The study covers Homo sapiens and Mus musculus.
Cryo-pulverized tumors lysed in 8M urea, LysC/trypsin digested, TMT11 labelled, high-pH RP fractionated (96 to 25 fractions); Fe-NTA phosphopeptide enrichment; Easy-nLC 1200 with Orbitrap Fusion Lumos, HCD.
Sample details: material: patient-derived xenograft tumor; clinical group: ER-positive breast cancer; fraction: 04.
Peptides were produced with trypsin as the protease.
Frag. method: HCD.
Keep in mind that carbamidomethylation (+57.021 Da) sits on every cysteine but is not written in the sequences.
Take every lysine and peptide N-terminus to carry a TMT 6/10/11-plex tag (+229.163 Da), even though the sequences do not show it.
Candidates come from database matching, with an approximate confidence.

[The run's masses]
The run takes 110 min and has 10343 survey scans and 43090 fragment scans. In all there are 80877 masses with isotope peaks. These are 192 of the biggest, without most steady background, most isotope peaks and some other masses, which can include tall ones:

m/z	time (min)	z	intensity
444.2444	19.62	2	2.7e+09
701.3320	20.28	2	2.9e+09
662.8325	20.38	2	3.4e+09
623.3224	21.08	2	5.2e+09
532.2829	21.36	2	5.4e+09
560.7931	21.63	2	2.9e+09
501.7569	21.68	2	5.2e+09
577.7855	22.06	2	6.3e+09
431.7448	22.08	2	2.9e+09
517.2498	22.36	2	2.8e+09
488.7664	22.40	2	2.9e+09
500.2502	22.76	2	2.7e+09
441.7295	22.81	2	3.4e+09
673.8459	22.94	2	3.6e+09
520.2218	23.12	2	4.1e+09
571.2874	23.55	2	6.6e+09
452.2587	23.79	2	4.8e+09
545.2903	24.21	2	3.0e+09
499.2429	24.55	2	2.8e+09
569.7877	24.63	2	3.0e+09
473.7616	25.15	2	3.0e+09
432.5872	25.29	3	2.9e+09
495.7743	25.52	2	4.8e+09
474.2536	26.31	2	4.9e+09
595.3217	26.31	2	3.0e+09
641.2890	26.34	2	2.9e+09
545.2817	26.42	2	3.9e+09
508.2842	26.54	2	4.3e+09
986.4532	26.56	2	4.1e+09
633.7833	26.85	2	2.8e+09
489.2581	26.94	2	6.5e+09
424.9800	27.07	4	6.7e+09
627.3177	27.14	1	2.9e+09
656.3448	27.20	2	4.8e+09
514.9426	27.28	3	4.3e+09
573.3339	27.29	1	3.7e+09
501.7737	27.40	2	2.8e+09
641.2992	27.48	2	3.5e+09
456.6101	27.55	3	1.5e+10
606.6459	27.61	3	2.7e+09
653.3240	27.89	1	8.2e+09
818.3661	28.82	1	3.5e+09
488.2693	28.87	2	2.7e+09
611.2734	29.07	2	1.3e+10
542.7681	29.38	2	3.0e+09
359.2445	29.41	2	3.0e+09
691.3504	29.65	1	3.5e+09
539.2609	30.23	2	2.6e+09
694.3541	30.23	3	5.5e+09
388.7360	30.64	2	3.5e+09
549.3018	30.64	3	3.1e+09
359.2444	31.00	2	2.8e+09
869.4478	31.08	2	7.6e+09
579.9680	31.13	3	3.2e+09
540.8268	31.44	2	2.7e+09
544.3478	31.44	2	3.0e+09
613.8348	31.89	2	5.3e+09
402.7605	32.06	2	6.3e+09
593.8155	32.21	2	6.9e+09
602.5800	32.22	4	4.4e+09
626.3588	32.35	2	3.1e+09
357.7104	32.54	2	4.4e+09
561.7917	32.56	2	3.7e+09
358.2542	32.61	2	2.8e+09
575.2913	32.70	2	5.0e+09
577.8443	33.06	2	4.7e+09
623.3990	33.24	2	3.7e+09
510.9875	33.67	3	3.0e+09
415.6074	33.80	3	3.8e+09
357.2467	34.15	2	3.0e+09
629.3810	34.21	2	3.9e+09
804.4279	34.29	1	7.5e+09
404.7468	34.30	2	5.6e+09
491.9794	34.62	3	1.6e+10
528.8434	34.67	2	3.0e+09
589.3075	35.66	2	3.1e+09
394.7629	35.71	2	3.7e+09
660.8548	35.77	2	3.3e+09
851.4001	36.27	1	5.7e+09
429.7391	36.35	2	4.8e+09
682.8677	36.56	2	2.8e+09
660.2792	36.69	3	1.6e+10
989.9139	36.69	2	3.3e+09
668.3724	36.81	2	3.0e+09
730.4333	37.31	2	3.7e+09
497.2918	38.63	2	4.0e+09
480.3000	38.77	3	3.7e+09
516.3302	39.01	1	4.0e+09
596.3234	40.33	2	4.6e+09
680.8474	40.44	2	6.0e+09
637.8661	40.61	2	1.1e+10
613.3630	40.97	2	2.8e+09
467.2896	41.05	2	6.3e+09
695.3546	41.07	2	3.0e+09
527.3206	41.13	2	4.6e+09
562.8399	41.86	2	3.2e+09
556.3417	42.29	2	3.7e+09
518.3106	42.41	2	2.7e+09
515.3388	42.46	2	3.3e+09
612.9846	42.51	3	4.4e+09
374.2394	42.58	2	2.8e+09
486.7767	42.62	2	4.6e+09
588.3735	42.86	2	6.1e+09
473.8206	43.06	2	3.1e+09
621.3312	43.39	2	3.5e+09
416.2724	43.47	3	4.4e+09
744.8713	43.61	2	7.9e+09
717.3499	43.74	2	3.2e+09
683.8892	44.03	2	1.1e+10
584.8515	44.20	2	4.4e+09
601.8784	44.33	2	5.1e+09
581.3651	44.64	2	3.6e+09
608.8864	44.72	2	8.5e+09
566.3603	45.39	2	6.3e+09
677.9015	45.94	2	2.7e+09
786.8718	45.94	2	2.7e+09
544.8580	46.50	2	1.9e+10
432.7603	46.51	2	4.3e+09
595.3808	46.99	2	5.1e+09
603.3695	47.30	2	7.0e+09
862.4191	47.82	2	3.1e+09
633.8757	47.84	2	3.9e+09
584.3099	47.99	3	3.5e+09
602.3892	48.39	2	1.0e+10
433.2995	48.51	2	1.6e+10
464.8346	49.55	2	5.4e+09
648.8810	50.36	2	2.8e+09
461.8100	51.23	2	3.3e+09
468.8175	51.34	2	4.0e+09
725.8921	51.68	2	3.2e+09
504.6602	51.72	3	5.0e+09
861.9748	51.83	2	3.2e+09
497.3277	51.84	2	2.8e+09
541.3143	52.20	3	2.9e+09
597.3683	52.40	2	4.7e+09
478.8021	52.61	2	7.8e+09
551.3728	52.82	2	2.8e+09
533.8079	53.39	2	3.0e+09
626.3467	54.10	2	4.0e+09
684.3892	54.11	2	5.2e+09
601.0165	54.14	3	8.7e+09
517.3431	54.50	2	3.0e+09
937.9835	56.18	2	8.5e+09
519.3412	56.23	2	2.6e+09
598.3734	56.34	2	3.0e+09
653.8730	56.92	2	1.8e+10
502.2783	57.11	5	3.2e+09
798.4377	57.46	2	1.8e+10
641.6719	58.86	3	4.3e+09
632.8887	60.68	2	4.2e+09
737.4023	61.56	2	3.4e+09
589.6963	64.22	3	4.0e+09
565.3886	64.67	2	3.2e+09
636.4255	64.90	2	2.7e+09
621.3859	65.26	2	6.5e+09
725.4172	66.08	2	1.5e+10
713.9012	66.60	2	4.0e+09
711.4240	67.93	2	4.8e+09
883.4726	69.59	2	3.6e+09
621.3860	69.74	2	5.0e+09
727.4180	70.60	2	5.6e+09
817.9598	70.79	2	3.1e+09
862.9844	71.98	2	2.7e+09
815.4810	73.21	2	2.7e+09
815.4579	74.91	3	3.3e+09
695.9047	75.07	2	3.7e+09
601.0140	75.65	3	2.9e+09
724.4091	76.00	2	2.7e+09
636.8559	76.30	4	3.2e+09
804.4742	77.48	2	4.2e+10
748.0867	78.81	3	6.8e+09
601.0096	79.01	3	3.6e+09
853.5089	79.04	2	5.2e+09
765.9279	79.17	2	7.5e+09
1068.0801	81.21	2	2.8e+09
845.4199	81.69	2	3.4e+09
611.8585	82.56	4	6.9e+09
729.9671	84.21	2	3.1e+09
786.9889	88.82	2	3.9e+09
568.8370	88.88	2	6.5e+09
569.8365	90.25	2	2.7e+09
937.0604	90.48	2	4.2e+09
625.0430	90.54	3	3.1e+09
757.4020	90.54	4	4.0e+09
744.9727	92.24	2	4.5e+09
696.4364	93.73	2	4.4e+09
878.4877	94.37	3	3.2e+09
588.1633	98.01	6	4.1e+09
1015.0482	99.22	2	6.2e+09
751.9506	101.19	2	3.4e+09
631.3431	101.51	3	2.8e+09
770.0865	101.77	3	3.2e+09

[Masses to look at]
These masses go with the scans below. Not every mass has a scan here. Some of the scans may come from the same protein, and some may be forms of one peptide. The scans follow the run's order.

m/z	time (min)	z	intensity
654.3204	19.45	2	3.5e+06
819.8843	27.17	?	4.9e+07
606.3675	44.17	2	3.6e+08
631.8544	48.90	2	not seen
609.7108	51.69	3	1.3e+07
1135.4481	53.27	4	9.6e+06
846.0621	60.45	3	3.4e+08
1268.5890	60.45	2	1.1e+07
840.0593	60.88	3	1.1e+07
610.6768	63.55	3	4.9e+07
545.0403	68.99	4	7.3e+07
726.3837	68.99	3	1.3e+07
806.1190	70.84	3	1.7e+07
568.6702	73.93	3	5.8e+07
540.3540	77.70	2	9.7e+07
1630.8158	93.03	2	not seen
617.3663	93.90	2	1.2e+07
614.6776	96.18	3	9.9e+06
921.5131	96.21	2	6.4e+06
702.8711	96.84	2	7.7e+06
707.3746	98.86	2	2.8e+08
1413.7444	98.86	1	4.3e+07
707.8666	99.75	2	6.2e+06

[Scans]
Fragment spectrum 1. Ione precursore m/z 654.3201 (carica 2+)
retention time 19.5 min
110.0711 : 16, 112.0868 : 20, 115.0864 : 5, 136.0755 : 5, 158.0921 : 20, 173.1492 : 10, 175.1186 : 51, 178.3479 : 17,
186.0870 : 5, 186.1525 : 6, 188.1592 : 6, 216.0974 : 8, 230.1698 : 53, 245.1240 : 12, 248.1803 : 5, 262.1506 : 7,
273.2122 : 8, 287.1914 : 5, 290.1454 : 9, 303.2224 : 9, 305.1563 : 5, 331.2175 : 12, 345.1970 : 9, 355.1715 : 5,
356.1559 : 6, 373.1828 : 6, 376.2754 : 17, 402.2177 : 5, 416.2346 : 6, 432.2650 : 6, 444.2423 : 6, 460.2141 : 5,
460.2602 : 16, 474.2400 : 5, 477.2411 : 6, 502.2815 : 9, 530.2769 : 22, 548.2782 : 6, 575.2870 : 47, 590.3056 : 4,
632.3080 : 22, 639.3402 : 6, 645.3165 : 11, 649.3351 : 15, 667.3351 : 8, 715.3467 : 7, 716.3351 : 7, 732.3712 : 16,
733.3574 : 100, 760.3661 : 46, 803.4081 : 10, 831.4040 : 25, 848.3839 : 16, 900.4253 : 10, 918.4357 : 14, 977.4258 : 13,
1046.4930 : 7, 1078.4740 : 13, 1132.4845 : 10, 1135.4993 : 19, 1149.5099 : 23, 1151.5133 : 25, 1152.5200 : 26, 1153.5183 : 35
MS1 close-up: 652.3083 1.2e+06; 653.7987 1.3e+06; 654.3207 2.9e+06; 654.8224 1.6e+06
Fragment assignments:
imm R-NH3 112.0868
y1-NH3 158.0921
y1 175.1186
int. GQ 186.0870
int. SQ 216.0974
cleaved tag 230.1698
y2-NH3 245.1240
y2 262.1506
a1 303.2224
b1 331.2175
y3-NH3 373.1828
a2 432.2650
y4-NH3 460.2141
b2 460.2602
y4 477.2411
y5 548.2782
b3 575.2870
b4 632.3080
precursor-H2O++ 645.3165
y7-H2O 715.3467
y7-NH3 716.3351
a5 732.3712
y7 733.3574
b5 760.3661
a6 803.4081
b6 831.4040
y8 848.3839
b7-H2O 900.4253
b7 918.4357
y9 977.4258
b8 1046.4930
Peptide: TEDGQASQSR
ID confidence: near certain

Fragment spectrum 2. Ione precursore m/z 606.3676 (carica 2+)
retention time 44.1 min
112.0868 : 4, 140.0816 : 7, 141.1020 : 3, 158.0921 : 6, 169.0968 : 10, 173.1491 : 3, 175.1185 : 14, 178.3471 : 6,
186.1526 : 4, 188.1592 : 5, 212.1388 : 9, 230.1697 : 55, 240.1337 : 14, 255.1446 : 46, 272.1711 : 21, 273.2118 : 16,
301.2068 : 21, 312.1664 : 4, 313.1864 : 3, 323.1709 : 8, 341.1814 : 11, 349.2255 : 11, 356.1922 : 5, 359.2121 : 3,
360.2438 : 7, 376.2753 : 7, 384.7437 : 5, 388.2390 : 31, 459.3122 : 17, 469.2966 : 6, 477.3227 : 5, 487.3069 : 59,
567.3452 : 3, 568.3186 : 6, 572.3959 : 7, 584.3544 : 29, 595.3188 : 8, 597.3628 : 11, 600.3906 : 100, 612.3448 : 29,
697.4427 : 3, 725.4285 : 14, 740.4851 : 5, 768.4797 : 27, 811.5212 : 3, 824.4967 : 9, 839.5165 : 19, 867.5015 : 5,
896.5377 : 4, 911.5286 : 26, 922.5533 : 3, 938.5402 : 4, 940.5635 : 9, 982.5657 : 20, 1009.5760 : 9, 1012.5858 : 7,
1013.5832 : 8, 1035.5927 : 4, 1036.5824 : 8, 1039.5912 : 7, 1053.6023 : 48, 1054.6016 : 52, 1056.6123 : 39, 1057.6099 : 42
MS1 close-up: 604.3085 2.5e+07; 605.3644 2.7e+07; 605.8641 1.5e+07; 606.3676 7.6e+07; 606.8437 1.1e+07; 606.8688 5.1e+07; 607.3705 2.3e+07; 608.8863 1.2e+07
Fragment assignments:
imm R-NH3 112.0868
int. PA-CO 141.1020
y1-NH3 158.0921
int. PA 169.0968
y1 175.1185
cleaved tag 230.1697
int. PAA 240.1337
y2-NH3 255.1446
y2 272.1711
a1 273.2118
b1 301.2068
int. PAAT 341.1814
y3-NH3 356.1922
a2 360.2438
b2 388.2390
a3 459.3122
b3-H2O 469.2966
b3 487.3069
a4 572.3959
y6-NH3 595.3188
precursor-H2O++ 597.3628
b4 600.3906
y6 612.3448
b5 697.4427
y7 725.4285
a6 740.4851
b6 768.4797
a7 811.5212
y8 824.4967
b7 839.5165
y9 911.5286
b8-H2O 922.5533
b8 940.5635
Peptide: ASVLPAATPR
ID confidence: near certain

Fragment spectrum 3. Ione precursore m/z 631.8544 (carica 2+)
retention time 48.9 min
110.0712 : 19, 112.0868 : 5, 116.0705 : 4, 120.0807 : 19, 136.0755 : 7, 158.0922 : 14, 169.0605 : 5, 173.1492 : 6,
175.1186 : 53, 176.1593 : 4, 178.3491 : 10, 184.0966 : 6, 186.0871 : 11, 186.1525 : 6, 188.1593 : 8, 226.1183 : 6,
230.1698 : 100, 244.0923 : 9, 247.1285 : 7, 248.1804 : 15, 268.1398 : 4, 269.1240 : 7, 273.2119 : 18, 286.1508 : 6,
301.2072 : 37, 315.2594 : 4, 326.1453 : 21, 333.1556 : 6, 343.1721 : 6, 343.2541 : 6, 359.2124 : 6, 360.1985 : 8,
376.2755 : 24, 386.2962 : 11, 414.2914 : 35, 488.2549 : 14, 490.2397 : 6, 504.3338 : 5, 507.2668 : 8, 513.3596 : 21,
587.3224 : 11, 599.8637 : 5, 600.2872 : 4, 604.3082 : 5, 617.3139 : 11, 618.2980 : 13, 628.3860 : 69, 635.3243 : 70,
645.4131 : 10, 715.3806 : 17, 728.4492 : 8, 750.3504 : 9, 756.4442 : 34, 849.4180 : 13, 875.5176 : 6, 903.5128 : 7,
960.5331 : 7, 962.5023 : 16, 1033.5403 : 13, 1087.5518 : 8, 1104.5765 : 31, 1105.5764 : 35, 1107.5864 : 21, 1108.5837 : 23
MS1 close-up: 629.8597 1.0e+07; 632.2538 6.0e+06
Fragment assignments:
imm R-NH3 112.0868
imm F 120.0807
y1-NH3 158.0922
y1 175.1186
int. GQ 186.0871
cleaved tag 230.1698
int. DQ 244.0923
a1 273.2119
y2-NH3 286.1508
b1 301.2072
int. QFG 333.1556
y3-NH3 343.1721
y3 360.1985
a2 386.2962
b2 414.2914
y4-NH3 490.2397
y4 507.2668
b3 513.3596
y5-NH3 618.2980
b4 628.3860
y5 635.3243
a5 728.4492
y6 750.3504
b5 756.4442
y7 849.4180
a6 875.5176
b6 903.5128
b7 960.5331
y8 962.5023
Peptide: AIVDQFGQR
ID confidence: near certain

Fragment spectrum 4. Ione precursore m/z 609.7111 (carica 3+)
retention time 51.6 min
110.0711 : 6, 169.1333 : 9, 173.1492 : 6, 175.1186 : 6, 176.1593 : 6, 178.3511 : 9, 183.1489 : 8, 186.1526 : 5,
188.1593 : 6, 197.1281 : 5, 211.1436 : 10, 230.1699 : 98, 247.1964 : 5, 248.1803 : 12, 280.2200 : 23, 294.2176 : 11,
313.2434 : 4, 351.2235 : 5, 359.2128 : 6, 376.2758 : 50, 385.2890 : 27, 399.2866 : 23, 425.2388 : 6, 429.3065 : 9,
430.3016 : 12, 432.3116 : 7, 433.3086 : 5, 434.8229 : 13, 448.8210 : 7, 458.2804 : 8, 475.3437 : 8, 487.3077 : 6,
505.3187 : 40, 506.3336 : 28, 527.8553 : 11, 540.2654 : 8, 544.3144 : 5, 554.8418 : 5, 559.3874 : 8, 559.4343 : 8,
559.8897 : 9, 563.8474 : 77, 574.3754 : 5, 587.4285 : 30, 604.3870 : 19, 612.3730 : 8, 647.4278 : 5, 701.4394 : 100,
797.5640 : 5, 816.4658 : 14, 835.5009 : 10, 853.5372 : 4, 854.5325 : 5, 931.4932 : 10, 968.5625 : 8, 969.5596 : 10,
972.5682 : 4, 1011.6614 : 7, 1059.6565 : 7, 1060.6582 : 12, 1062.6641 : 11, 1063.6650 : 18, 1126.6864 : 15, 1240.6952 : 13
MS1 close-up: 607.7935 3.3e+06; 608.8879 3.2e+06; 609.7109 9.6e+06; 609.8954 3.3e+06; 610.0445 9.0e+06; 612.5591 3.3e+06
Fragment assignments: no ion series assigned
Peptide: not identified

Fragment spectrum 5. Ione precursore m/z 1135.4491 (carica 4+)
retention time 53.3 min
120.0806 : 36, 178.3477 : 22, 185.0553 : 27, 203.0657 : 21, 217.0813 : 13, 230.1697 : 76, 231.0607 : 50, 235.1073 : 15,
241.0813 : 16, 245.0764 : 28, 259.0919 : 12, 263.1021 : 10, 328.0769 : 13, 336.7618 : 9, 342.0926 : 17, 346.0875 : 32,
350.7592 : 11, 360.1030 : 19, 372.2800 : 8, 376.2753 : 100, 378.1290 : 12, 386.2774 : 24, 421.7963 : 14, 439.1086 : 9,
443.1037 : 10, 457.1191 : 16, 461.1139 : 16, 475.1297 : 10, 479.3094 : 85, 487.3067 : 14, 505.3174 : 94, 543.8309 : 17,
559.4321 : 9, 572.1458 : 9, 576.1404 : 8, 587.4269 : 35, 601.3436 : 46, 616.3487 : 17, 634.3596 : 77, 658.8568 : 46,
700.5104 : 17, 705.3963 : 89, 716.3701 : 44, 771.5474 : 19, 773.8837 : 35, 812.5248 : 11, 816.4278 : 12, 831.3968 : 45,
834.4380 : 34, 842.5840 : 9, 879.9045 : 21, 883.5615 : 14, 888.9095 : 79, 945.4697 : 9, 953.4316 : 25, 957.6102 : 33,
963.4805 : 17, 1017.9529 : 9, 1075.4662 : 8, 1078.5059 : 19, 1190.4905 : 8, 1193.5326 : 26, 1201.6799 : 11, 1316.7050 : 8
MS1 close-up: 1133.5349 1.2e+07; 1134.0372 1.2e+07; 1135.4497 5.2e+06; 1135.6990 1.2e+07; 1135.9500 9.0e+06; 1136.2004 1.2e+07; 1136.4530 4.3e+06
Fragment assignments:
imm F 120.0806
int. DD-CO 203.0657
int. DE-CO 217.0813
cleaved tag 230.1697
int. DD 231.0607
int. DF-CO 235.1073
int. EE-H2O 241.0813
int. DE 245.0764
int. EE 259.0919
int. DF 263.1021
int. DED-H2O 342.0926
int. DDD 346.0875
b2++ 350.7592
int. DED 360.1030
y1 376.2753
int. DDF 378.1290
b3++ 386.2774
b4++ 421.7963
int. DDDD 461.1139
int. DEDD 475.1297
b5++ 479.3094
y2-H2O 487.3067
y2 505.3174
b6++ 543.8309
a1 559.4321
b1 587.4269
b7++ 601.3436
y3-H2O 616.3487
y3 634.3596
b8++ 658.8568
b2 700.5104
y4 705.3963
b9++ 716.3701
b3 771.5474
b10++ 773.8837
y5-H2O 816.4278
b11++ 831.3968
y5 834.4380
b4 842.5840
b12-H2O++ 879.9045
b12++ 888.9095
y6-H2O 945.4697
b13++ 953.4316
b5 957.6102
y6 963.4805
b14++ 1017.9529
b15++ 1075.4662
y7 1078.5059
b17++ 1190.4905
y8 1193.5326
b7 1201.6799
b8 1316.7050
Peptide: KLAADEDDDDDDEEDDDEDDDDDDFDDEEAEEK
ID confidence: near certain

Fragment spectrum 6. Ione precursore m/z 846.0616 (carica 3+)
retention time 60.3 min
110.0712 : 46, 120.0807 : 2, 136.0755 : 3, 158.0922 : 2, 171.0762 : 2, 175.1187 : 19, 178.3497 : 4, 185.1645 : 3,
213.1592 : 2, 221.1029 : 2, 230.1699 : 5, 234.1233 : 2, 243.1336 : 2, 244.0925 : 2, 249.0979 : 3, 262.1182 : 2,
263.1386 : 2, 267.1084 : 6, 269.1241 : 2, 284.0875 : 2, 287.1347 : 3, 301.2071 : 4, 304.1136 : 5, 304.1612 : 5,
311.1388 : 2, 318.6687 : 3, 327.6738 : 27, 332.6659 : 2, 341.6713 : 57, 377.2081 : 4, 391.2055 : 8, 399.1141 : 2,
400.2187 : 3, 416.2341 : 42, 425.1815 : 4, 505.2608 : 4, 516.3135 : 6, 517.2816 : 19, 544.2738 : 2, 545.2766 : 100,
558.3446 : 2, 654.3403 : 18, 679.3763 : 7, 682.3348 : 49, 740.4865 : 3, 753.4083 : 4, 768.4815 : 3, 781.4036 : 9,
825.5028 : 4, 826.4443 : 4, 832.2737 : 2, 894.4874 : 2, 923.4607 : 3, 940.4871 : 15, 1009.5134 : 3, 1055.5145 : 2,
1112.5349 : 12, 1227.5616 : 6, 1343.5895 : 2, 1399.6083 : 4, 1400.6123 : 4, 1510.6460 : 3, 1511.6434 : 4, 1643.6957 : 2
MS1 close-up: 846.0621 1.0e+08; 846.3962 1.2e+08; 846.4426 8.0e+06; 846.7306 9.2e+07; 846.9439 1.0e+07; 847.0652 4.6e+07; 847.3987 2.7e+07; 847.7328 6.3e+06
Fragment assignments:
imm H 110.0712
imm F 120.0807
imm Y 136.0755
y1-NH3 158.0922
y1 175.1187
int. VI-CO 185.1645
int. VI 213.1592
cleaved tag 230.1699
int. NF-CO 234.1233
int. IE 243.1336
int. DQ 244.0925
int. EH-H2O 249.0979
int. NF 262.1182
int. YV 263.1386
int. EH 267.1084
y2-NH3 287.1347
b1 301.2071
y2 304.1612
int. FY 311.1388
b4-H2O++ 332.6659
b4++ 341.6713
b5++ 391.2055
y3-NH3 400.2187
b2 416.2341
int. NFY 425.1815
b7++ 505.2608
y4 516.3135
a3 517.2816
b3 545.2766
a4 654.3403
y5 679.3763
b4 682.3348
a5 753.4083
b5 781.4036
y6 826.4443
b6 894.4874
y7-NH3 923.4607
y7 940.4871
b7 1009.5134
y8 1055.5145
y9 1112.5349
y10 1227.5616
y12 1399.6083
y12 iso1 1400.6123
y13-NH3 1510.6460
y13-NH3 iso1 1511.6434
Peptide: ADEHVIDQGDDGDNFYVIER
ID confidence: near certain

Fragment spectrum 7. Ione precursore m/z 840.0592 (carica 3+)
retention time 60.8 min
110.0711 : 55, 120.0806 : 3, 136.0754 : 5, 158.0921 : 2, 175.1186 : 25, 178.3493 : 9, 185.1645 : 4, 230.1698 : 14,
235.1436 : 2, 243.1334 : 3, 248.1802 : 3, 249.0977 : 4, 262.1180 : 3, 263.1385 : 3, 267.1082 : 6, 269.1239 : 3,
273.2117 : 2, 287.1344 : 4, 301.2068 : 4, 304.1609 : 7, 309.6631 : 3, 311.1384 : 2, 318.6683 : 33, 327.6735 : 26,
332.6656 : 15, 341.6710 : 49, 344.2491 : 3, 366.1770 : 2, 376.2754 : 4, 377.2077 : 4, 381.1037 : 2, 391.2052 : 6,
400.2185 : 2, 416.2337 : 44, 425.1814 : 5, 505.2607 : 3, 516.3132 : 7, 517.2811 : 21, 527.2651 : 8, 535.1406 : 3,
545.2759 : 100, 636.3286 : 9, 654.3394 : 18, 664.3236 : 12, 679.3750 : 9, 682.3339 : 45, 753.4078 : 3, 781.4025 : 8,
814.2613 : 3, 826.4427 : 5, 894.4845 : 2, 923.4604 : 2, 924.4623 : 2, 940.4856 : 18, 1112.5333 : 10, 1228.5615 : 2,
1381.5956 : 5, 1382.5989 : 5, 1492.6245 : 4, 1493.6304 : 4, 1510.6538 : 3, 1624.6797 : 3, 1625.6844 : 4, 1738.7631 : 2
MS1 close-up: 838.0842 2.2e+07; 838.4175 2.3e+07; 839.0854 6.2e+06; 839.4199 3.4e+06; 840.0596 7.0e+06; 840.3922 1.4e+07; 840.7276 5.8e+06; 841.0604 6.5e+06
Fragment assignments:
imm H 110.0711
imm F 120.0806
imm Y 136.0754
y1-NH3 158.0921
y1 175.1186
cleaved tag 230.1698
int. YV-CO 235.1436
int. IE 243.1334
int. EH-H2O 249.0977
int. NF 262.1180
int. YV 263.1385
int. EH 267.1082
a1 273.2117
y2-NH3 287.1344
b1 301.2068
y2 304.1609
int. FY 311.1384
b4-H2O++ 332.6656
b4++ 341.6710
int. EHV 366.1770
b5++ 391.2052
y3-NH3 400.2185
b2 416.2337
int. NFY 425.1814
b7++ 505.2607
y4 516.3132
a3 517.2811
b3-H2O 527.2651
b3 545.2759
a4 654.3394
b4-H2O 664.3236
y5 679.3750
b4 682.3339
a5 753.4078
b5 781.4025
y6 826.4427
b6 894.4845
y7-NH3 923.4604
y7-NH3 iso1 924.4623
y7 940.4856
y9 1112.5333
y12 1381.5956
y12 iso1 1382.5989
y13-NH3 1492.6245
y13-NH3 iso1 1493.6304
y14 1624.6797
y14 iso1 1625.6844
Peptide: ADEHVIDQGD[-18.0106]DGDNFYVIER
ID confidence: toss-up
Competing matches: ADEHVIDQGDD[-18.0106]GDNFYVIER - toss-up
Positional isomers that this scan does not fully resolve.

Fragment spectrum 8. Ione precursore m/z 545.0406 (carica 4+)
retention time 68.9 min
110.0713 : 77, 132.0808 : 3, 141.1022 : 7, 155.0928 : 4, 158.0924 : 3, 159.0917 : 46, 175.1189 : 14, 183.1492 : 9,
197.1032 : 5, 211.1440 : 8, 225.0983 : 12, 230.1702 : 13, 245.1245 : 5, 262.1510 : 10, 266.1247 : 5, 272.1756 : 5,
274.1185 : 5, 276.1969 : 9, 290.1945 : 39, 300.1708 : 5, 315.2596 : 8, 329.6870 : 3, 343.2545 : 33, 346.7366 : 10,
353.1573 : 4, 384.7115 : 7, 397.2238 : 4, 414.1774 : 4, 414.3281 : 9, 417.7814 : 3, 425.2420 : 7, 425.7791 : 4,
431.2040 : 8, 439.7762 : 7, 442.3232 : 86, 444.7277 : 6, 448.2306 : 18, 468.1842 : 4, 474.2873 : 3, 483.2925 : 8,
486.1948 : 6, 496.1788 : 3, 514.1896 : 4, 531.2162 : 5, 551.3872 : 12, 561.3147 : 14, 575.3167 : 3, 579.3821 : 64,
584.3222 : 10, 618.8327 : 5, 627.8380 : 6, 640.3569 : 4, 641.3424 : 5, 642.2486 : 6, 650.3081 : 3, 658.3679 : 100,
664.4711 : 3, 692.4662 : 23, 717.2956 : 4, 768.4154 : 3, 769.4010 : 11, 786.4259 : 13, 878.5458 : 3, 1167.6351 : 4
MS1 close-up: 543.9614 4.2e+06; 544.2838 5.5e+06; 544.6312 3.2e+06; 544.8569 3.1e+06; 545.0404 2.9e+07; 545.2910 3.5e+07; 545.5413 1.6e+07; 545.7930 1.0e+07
Fragment assignments:
imm H 110.0713
y1-NH3 158.0924
imm W 159.0917
y1 175.1189
int. PL-CO 183.1492
int. SH-CO 197.1032
int. PL 211.1440
int. SH 225.0983
cleaved tag 230.1702
y2-NH3 245.1245
y2 262.1510
int. HQ 266.1247
int. LW-CO 272.1756
int. WS 274.1185
b3++ 290.1945
int. LW 300.1708
a1 315.2596
y5++ 329.6870
b1 343.2545
b4++ 346.7366
int. SHQ 353.1573
y6-H2O++ 384.7115
int. PLW 397.2238
a2 414.3281
y3-NH3 431.2040
b5++ 439.7762
b2 442.3232
y3 448.2306
int. DSHQ 468.1842
b6-H2O++ 474.2873
b6++ 483.2925
a3 551.3872
y4 561.3147
b8-H2O++ 575.3167
b3 579.3821
b8++ 584.3222
b9-H2O++ 618.8327
b9++ 627.8380
y5-H2O 640.3569
y5-NH3 641.3424
y11++ 650.3081
y5 658.3679
a4 664.4711
b4 692.4662
y6-H2O 768.4154
y6-NH3 769.4010
y6 786.4259
b5 878.5458
b8 1167.6351
Peptide: LVHLWSSDSHQPLWSR
ID confidence: near certain

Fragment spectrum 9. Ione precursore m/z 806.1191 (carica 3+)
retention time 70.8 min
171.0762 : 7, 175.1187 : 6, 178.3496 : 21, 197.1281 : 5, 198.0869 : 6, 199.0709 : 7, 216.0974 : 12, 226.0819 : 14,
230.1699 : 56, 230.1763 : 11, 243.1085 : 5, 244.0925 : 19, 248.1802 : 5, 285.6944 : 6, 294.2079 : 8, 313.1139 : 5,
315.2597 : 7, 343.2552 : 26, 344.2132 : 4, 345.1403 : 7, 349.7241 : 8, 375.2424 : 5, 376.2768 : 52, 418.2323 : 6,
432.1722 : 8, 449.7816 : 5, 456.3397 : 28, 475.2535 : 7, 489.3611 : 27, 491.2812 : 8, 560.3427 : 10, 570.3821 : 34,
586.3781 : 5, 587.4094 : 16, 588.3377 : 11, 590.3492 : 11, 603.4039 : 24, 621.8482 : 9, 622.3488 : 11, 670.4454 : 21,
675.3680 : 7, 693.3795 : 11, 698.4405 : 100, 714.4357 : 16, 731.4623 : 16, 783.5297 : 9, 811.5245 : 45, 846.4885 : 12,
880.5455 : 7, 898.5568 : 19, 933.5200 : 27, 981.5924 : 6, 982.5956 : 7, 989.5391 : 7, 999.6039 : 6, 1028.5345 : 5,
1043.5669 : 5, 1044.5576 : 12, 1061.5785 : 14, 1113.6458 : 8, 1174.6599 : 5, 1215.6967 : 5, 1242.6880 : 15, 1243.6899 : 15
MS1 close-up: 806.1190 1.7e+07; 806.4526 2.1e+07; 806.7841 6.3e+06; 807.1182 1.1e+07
Fragment assignments:
int. TN-H2O 198.0869
int. TN 216.0974
int. NE-H2O 226.0819
cleaved tag 230.1699
int. NQ 243.1085
int. NE 244.0925
a1 315.2597
b1 343.2552
int. TNE 345.1403
y1 376.2768
int. STNE 432.1722
b2 456.3397
y2 489.3611
b3 570.3821
y3-NH3 586.3781
y3 603.4039
a4 670.4454
b4 698.4405
y4-NH3 714.4357
y4 731.4623
a5 783.5297
b5 811.5245
y5 846.4885
b6-H2O 880.5455
b6 898.5568
y6 933.5200
b7-H2O 981.5924
b7-H2O iso1 982.5956
b7 999.6039
y7-H2O 1043.5669
y7-NH3 1044.5576
y7 1061.5785
b8 1113.6458
y8 1174.6599
b9 1242.6880
b9 iso1 1243.6899
Peptide: IINQISTNEIQSDQNLK
ID confidence: near certain

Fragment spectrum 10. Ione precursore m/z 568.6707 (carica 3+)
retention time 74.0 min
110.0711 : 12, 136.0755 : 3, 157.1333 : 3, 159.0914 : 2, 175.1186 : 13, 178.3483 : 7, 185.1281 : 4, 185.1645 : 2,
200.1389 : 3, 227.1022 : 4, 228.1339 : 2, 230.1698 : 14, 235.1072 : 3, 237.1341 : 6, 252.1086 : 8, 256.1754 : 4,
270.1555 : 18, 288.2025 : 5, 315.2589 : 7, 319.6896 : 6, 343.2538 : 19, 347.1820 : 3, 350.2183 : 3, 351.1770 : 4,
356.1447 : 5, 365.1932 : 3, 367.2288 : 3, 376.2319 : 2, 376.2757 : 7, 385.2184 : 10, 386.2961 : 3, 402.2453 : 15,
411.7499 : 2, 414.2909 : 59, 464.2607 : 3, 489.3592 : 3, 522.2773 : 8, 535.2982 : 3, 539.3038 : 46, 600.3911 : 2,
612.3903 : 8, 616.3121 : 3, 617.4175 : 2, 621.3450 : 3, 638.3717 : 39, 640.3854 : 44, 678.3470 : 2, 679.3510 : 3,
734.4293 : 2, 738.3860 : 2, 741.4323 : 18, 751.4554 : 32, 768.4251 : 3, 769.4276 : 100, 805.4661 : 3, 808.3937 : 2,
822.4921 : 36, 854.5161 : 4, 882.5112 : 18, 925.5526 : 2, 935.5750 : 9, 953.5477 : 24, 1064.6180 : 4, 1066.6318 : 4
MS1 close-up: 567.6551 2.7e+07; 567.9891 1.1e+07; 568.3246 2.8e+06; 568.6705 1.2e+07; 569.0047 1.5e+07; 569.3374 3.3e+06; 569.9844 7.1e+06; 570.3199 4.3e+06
Fragment assignments:
imm H 110.0711
int. LA-CO 157.1333
y1 175.1186
int. LA 185.1281
int. NL-CO 200.1389
int. PE 227.1022
int. NL 228.1339
cleaved tag 230.1698
int. VH 237.1341
int. HN 252.1086
y4++ 270.1555
y2 288.2025
a1 315.2589
y5++ 319.6896
b1 343.2538
int. LVH 350.2183
int. VHN 351.1770
int. PEE 356.1447
int. HNL 365.1932
y6++ 376.2319
y3-NH3 385.2184
a2 386.2961
y3 402.2453
y7++ 411.7499
b2 414.2909
int. LVHN 464.2607
y4-NH3 522.2773
y4 539.3038
a4 612.3903
y5-NH3 621.3450
y5 638.3717
b4 640.3854
y6-NH3 734.4293
a5 741.4323
y6 751.4554
b5 769.4276
y7-NH3 805.4661
y7 822.4921
a6 854.5161
b6 882.5112
a7 925.5526
y8 935.5750
b7 953.5477
y9 1064.6180
b8 1066.6318
Peptide: IAPEELALVHNLR
ID confidence: near certain

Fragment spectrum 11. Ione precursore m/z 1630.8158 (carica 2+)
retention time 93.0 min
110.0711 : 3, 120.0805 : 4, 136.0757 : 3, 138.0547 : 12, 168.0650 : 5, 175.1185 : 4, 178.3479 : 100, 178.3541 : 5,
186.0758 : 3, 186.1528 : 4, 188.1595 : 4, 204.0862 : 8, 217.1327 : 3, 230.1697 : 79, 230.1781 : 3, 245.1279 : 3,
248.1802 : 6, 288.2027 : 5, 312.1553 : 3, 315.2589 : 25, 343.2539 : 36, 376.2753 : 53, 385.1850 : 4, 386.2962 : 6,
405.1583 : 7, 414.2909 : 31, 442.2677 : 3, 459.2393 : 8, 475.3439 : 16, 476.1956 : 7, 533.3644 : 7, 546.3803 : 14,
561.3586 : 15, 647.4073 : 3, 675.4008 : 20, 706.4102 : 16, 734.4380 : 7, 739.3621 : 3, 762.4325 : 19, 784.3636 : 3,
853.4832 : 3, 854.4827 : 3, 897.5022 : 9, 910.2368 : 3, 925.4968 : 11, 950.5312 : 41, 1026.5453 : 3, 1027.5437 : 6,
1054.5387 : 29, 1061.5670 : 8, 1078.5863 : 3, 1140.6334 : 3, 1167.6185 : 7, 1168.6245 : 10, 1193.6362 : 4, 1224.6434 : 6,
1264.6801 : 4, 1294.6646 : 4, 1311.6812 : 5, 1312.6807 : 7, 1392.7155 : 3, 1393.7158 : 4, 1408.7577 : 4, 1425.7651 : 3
Fragment assignments:
imm F 120.0805
imm Y 136.0757
int. PF-CO 217.1327
cleaved tag 230.1697
int. PF 245.1279
a1 315.2589
b1 343.2539
y1 376.2753
a2 386.2962
int. PFC 405.1583
b2 414.2909
y2 475.3439
int. PFCA 476.1956
a3 533.3644
y3 546.3803
b3 561.3586
a4 647.4073
b4 675.4008
y4 706.4102
a5 734.4380
b5 762.4325
y5 853.4832
y5 iso1 854.4827
a6 897.5022
b6 925.4968
y6 950.5312
a7 1026.5453
a7 iso1 1027.5437
b7 1054.5387
y7-NH3 1061.5670
y7 1078.5863
b8 1167.6185
b8 iso1 1168.6245
b9 1224.6434
b10 1311.6812
b10 iso1 1312.6807
y10 1392.7155
y10 iso1 1393.7158
Peptide: IAFNSYELGSLQAEDEANQPFCAVK as its M+1 isotope
ID confidence: likely
Competing matches: IAFNSYELGSLQAEDEAN[+0.9840]QPFCAVK - long shot
A deamidated peptide is hard to tell from a heavier isotope of the unmodified one.

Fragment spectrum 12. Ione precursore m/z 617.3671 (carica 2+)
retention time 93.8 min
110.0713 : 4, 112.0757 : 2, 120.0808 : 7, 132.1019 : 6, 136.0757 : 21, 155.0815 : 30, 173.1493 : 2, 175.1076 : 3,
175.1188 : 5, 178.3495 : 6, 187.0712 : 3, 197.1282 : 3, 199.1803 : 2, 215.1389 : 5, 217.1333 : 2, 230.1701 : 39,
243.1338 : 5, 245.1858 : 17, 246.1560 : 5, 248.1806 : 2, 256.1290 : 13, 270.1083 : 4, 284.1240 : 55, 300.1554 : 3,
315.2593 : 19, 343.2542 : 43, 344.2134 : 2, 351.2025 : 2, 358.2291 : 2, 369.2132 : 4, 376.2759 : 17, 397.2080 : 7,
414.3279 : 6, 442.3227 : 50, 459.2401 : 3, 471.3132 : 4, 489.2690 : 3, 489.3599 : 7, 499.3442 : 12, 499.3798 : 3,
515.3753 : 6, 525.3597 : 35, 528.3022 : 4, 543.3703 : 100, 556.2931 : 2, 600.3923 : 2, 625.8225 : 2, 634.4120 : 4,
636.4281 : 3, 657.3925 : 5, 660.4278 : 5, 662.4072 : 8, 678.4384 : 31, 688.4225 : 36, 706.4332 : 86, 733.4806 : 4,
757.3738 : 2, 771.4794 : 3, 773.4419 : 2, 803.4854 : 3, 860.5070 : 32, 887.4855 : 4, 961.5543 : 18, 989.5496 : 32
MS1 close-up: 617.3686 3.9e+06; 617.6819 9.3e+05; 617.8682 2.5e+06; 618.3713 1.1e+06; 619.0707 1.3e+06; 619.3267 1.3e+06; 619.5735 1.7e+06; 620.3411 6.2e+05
Fragment assignments:
y1 132.1019
imm Y 136.0757
int. PG 155.0815
int. GE 187.0712
int. EL-CO 215.1389
cleaved tag 230.1701
int. EL 243.1338
y2 245.1858
int. PGE 284.1240
int. GEL 300.1554
a1 315.2593
b1 343.2542
int. PGEL 397.2080
a2 414.3279
b2 442.3227
a3 515.3753
b3-H2O 525.3597
y5 528.3022
b3 543.3703
a4 678.4384
b4-H2O 688.4225
b4 706.4332
b5 803.4854
b6 860.5070
a7 961.5543
b7 989.5496
Peptide: IVTYPGELL
ID confidence: near certain

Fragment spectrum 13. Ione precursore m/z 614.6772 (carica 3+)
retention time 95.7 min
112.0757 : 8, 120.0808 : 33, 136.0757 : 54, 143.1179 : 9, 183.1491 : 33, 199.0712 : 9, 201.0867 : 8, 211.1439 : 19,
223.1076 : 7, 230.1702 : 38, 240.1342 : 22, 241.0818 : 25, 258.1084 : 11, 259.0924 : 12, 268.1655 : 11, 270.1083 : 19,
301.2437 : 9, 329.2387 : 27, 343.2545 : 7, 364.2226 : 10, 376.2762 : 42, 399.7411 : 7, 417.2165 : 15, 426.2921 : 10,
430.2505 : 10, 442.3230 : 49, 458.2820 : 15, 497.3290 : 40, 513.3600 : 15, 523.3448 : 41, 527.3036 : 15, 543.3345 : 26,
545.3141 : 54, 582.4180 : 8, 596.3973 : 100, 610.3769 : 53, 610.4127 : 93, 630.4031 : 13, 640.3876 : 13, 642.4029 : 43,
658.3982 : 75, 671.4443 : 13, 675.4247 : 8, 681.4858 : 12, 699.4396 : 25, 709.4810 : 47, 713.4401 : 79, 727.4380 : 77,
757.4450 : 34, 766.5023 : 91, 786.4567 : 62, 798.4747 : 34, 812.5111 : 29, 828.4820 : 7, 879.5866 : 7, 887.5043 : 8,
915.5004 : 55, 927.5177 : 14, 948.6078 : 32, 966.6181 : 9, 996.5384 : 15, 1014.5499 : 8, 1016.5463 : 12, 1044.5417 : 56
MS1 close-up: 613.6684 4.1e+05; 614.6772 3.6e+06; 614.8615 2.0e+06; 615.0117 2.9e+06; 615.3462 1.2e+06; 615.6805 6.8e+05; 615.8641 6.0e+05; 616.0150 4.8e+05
Fragment assignments:
imm F 120.0808
cleaved tag 230.1702
y1 376.2762
b2 426.2921
b3 497.3290
y2 523.3448
b4 596.3973
y3 610.3769
a5 699.4396
b5 727.4380
y4 757.4450
b6 798.4747
y5 828.4820
b7 927.5177
b8-H2O 996.5384
b8 1014.5499
Peptide: PVAVMAESAFSFK
ID confidence: near certain

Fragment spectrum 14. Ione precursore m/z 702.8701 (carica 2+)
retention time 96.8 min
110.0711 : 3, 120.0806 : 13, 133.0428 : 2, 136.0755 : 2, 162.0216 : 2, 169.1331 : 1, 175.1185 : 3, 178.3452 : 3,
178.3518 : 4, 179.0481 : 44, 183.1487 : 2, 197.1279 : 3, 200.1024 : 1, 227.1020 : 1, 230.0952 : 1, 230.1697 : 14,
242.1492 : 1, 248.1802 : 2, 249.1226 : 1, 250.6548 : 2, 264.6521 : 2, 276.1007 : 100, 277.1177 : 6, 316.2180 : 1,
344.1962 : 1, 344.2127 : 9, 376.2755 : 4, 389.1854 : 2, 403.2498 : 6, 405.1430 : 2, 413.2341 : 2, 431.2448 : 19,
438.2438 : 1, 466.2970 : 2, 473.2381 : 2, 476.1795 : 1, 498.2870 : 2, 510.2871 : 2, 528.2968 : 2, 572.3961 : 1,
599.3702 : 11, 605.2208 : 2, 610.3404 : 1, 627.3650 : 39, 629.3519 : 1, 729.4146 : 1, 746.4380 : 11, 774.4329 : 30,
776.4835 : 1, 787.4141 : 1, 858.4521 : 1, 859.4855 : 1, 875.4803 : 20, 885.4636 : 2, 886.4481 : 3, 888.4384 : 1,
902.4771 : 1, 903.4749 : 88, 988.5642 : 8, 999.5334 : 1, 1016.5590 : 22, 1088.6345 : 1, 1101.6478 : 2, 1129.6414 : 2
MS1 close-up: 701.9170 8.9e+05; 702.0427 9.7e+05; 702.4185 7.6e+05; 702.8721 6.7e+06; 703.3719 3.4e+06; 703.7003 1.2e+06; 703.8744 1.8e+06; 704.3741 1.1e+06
Fragment assignments:
imm F 120.0806
imm C(cam) 133.0428
int. PV-CO 169.1331
y1 179.0481
int. PV 197.1279
cleaved tag 230.1697
int. FE-CO 249.1226
y2 276.1007
int. FE 277.1177
a1 316.2180
int. PVF 344.1962
b1 344.2127
y3 389.1854
a2 403.2498
b2-H2O 413.2341
b2 431.2448
int. PVFE 473.2381
b3-H2O 510.2871
b3 528.2968
a4 599.3702
b4-NH3 610.3404
b4 627.3650
a5 746.4380
b5 774.4329
a6 875.4803
b6-H2O 885.4636
b6-NH3 886.4481
b6 903.4749
a7 988.5642
b7-NH3 999.5334
b7 1016.5590
a8 1101.6478
b8 1129.6414
Peptide: NSPVFELLPC
ID confidence: near certain

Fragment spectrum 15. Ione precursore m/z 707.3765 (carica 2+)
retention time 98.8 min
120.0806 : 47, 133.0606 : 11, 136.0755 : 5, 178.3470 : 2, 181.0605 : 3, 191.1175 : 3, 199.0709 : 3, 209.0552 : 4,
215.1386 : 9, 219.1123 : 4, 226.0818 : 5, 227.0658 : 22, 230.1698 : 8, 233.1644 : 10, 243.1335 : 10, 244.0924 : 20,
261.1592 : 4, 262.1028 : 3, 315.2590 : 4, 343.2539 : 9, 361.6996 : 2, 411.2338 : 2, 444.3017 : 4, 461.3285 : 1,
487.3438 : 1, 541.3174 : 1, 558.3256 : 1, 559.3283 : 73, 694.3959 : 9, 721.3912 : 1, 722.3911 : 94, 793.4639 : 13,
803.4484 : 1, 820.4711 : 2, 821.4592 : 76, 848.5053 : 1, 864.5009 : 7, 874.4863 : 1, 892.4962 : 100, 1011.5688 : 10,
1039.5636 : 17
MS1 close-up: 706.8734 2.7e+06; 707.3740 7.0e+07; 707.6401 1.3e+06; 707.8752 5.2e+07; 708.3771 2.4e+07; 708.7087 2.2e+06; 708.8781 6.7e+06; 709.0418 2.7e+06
Fragment assignments:
imm F 120.0806
y1 133.0606
imm Y 136.0755
int. AF-CO 191.1175
int. LE-CO 215.1386
int. AF 219.1123
cleaved tag 230.1698
int. FL-CO 233.1644
int. LE 243.1335
y2-H2O 244.0924
int. FL 261.1592
y2 262.1028
a1 315.2590
b1 343.2539
b2 444.3017
b3-H2O 541.3174
b3 559.3283
a4 694.3959
b4 722.3911
a5 793.4639
b5-H2O 803.4484
b5 821.4592
a6 864.5009
b6-H2O 874.4863
b6 892.4962
a7 1011.5688
b7 1039.5636
Peptide: LTDYVAFLEN
ID confidence: near certain

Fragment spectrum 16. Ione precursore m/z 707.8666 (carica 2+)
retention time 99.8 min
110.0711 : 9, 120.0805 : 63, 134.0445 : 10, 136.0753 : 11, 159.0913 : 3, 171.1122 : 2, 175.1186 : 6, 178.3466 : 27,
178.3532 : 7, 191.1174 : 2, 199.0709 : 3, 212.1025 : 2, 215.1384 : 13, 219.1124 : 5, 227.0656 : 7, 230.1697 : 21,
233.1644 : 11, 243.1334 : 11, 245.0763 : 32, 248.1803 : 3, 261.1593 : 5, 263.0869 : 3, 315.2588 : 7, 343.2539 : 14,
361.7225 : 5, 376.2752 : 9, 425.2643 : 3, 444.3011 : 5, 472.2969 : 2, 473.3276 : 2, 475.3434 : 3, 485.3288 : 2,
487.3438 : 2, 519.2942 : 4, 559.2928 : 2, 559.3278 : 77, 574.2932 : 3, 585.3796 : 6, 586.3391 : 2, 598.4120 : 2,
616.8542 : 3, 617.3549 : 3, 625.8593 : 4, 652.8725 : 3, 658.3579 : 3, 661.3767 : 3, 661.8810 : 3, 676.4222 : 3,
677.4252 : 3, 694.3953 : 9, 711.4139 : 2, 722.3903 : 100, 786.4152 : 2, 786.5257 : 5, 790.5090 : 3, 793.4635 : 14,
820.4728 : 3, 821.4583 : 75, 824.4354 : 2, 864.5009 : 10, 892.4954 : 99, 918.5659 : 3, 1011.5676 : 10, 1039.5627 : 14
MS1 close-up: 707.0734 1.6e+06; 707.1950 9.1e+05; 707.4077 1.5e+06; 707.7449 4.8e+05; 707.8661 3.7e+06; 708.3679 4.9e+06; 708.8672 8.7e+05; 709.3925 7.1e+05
Relative to scan 15, this peptide measures about 0.98 Da heavier. Recurring here: scan 15's b1, b2, b3, b4, b5, b6 and b7. Shifted by that mass: scan 15's y1 to 134.0445, y2 to 263.0869.
Fragment assignments:
imm F 120.0805
y1 134.0445
imm Y 136.0753
int. VA 171.1122
int. AF-CO 191.1174
int. LE-CO 215.1384
int. AF 219.1124
cleaved tag 230.1697
int. FL-CO 233.1644
int. LE 243.1334
y2-H2O 245.0763
int. FL 261.1593
y2 263.0869
a1 315.2588
b1 343.2539
b2 444.3011
b3 559.3278
a4 694.3953
b4 722.3903
a5 793.4635
b5 821.4583
a6 864.5009
b6 892.4954
a7 1011.5676
b7 1039.5627
Peptide: LTDYVAFLEN[+0.9840]
ID confidence: near certain

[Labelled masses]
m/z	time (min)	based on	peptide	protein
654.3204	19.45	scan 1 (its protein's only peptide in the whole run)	TEDGQASQSR	ZBTB24 (rests on one peptide)
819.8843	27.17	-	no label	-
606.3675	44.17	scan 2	ASVLPAATPR	PRKAR2A
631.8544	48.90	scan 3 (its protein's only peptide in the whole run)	AIVDQFGQR	Chm (rests on one peptide)
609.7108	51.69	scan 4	no label	-
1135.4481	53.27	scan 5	KLAADEDDDDDDEEDDDEDDDDDDFDDEEAEEK	NPM1
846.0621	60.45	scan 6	ADEHVIDQGDDGDNFYVIER	PRKAR2A
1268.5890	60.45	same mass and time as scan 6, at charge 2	ADEHVIDQGDDGDNFYVIER	PRKAR2A
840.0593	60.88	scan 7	ADEHVIDQGD[-18.0106]DGDNFYVIER (site uncertain)	PRKAR2A
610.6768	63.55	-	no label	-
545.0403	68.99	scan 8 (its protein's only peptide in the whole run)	LVHLWSSDSHQPLWSR	EML2 (rests on one peptide)
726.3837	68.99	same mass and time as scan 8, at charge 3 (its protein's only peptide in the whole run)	LVHLWSSDSHQPLWSR	EML2 (rests on one peptide)
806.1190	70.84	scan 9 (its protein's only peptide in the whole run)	IINQISTNEIQSDQNLK	Angptl2 (rests on one peptide)
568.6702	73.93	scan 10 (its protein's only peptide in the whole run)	IAPEELALVHNLR	DAP3 (rests on one peptide)
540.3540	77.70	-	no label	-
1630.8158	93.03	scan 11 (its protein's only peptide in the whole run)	IAFNSYELGSLQAEDEANQPFCAVK as its M+1 isotope (uncertain)	PRKCD (rests on one peptide)
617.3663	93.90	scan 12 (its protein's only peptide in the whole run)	IVTYPGELL	ABRACL (rests on one peptide)
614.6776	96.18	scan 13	PVAVMAESAFSFK	COPS8
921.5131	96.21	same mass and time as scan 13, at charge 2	PVAVMAESAFSFK	COPS8
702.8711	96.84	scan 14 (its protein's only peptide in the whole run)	NSPVFELLPC	AAAS (rests on one peptide)
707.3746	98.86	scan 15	LTDYVAFLEN	COPS8
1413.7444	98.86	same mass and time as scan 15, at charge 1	LTDYVAFLEN	COPS8
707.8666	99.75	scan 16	LTDYVAFLEN[+0.9840]	COPS8

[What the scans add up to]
- Scans 2, 6 and 7: 2 peptides of cAMP-dependent protein kinase type II-alpha regulatory subunit (PRKAR2A, P13861, Homo sapiens). These scans cover residues 47-56 and 162-181 of its 404 residues.
- Scans 13, 15 and 16: 2 peptides of COP9 signalosome complex subunit 8 (COPS8, Q99627, Homo sapiens). These scans cover residues 2-14 and 200-209 of its 209 residues.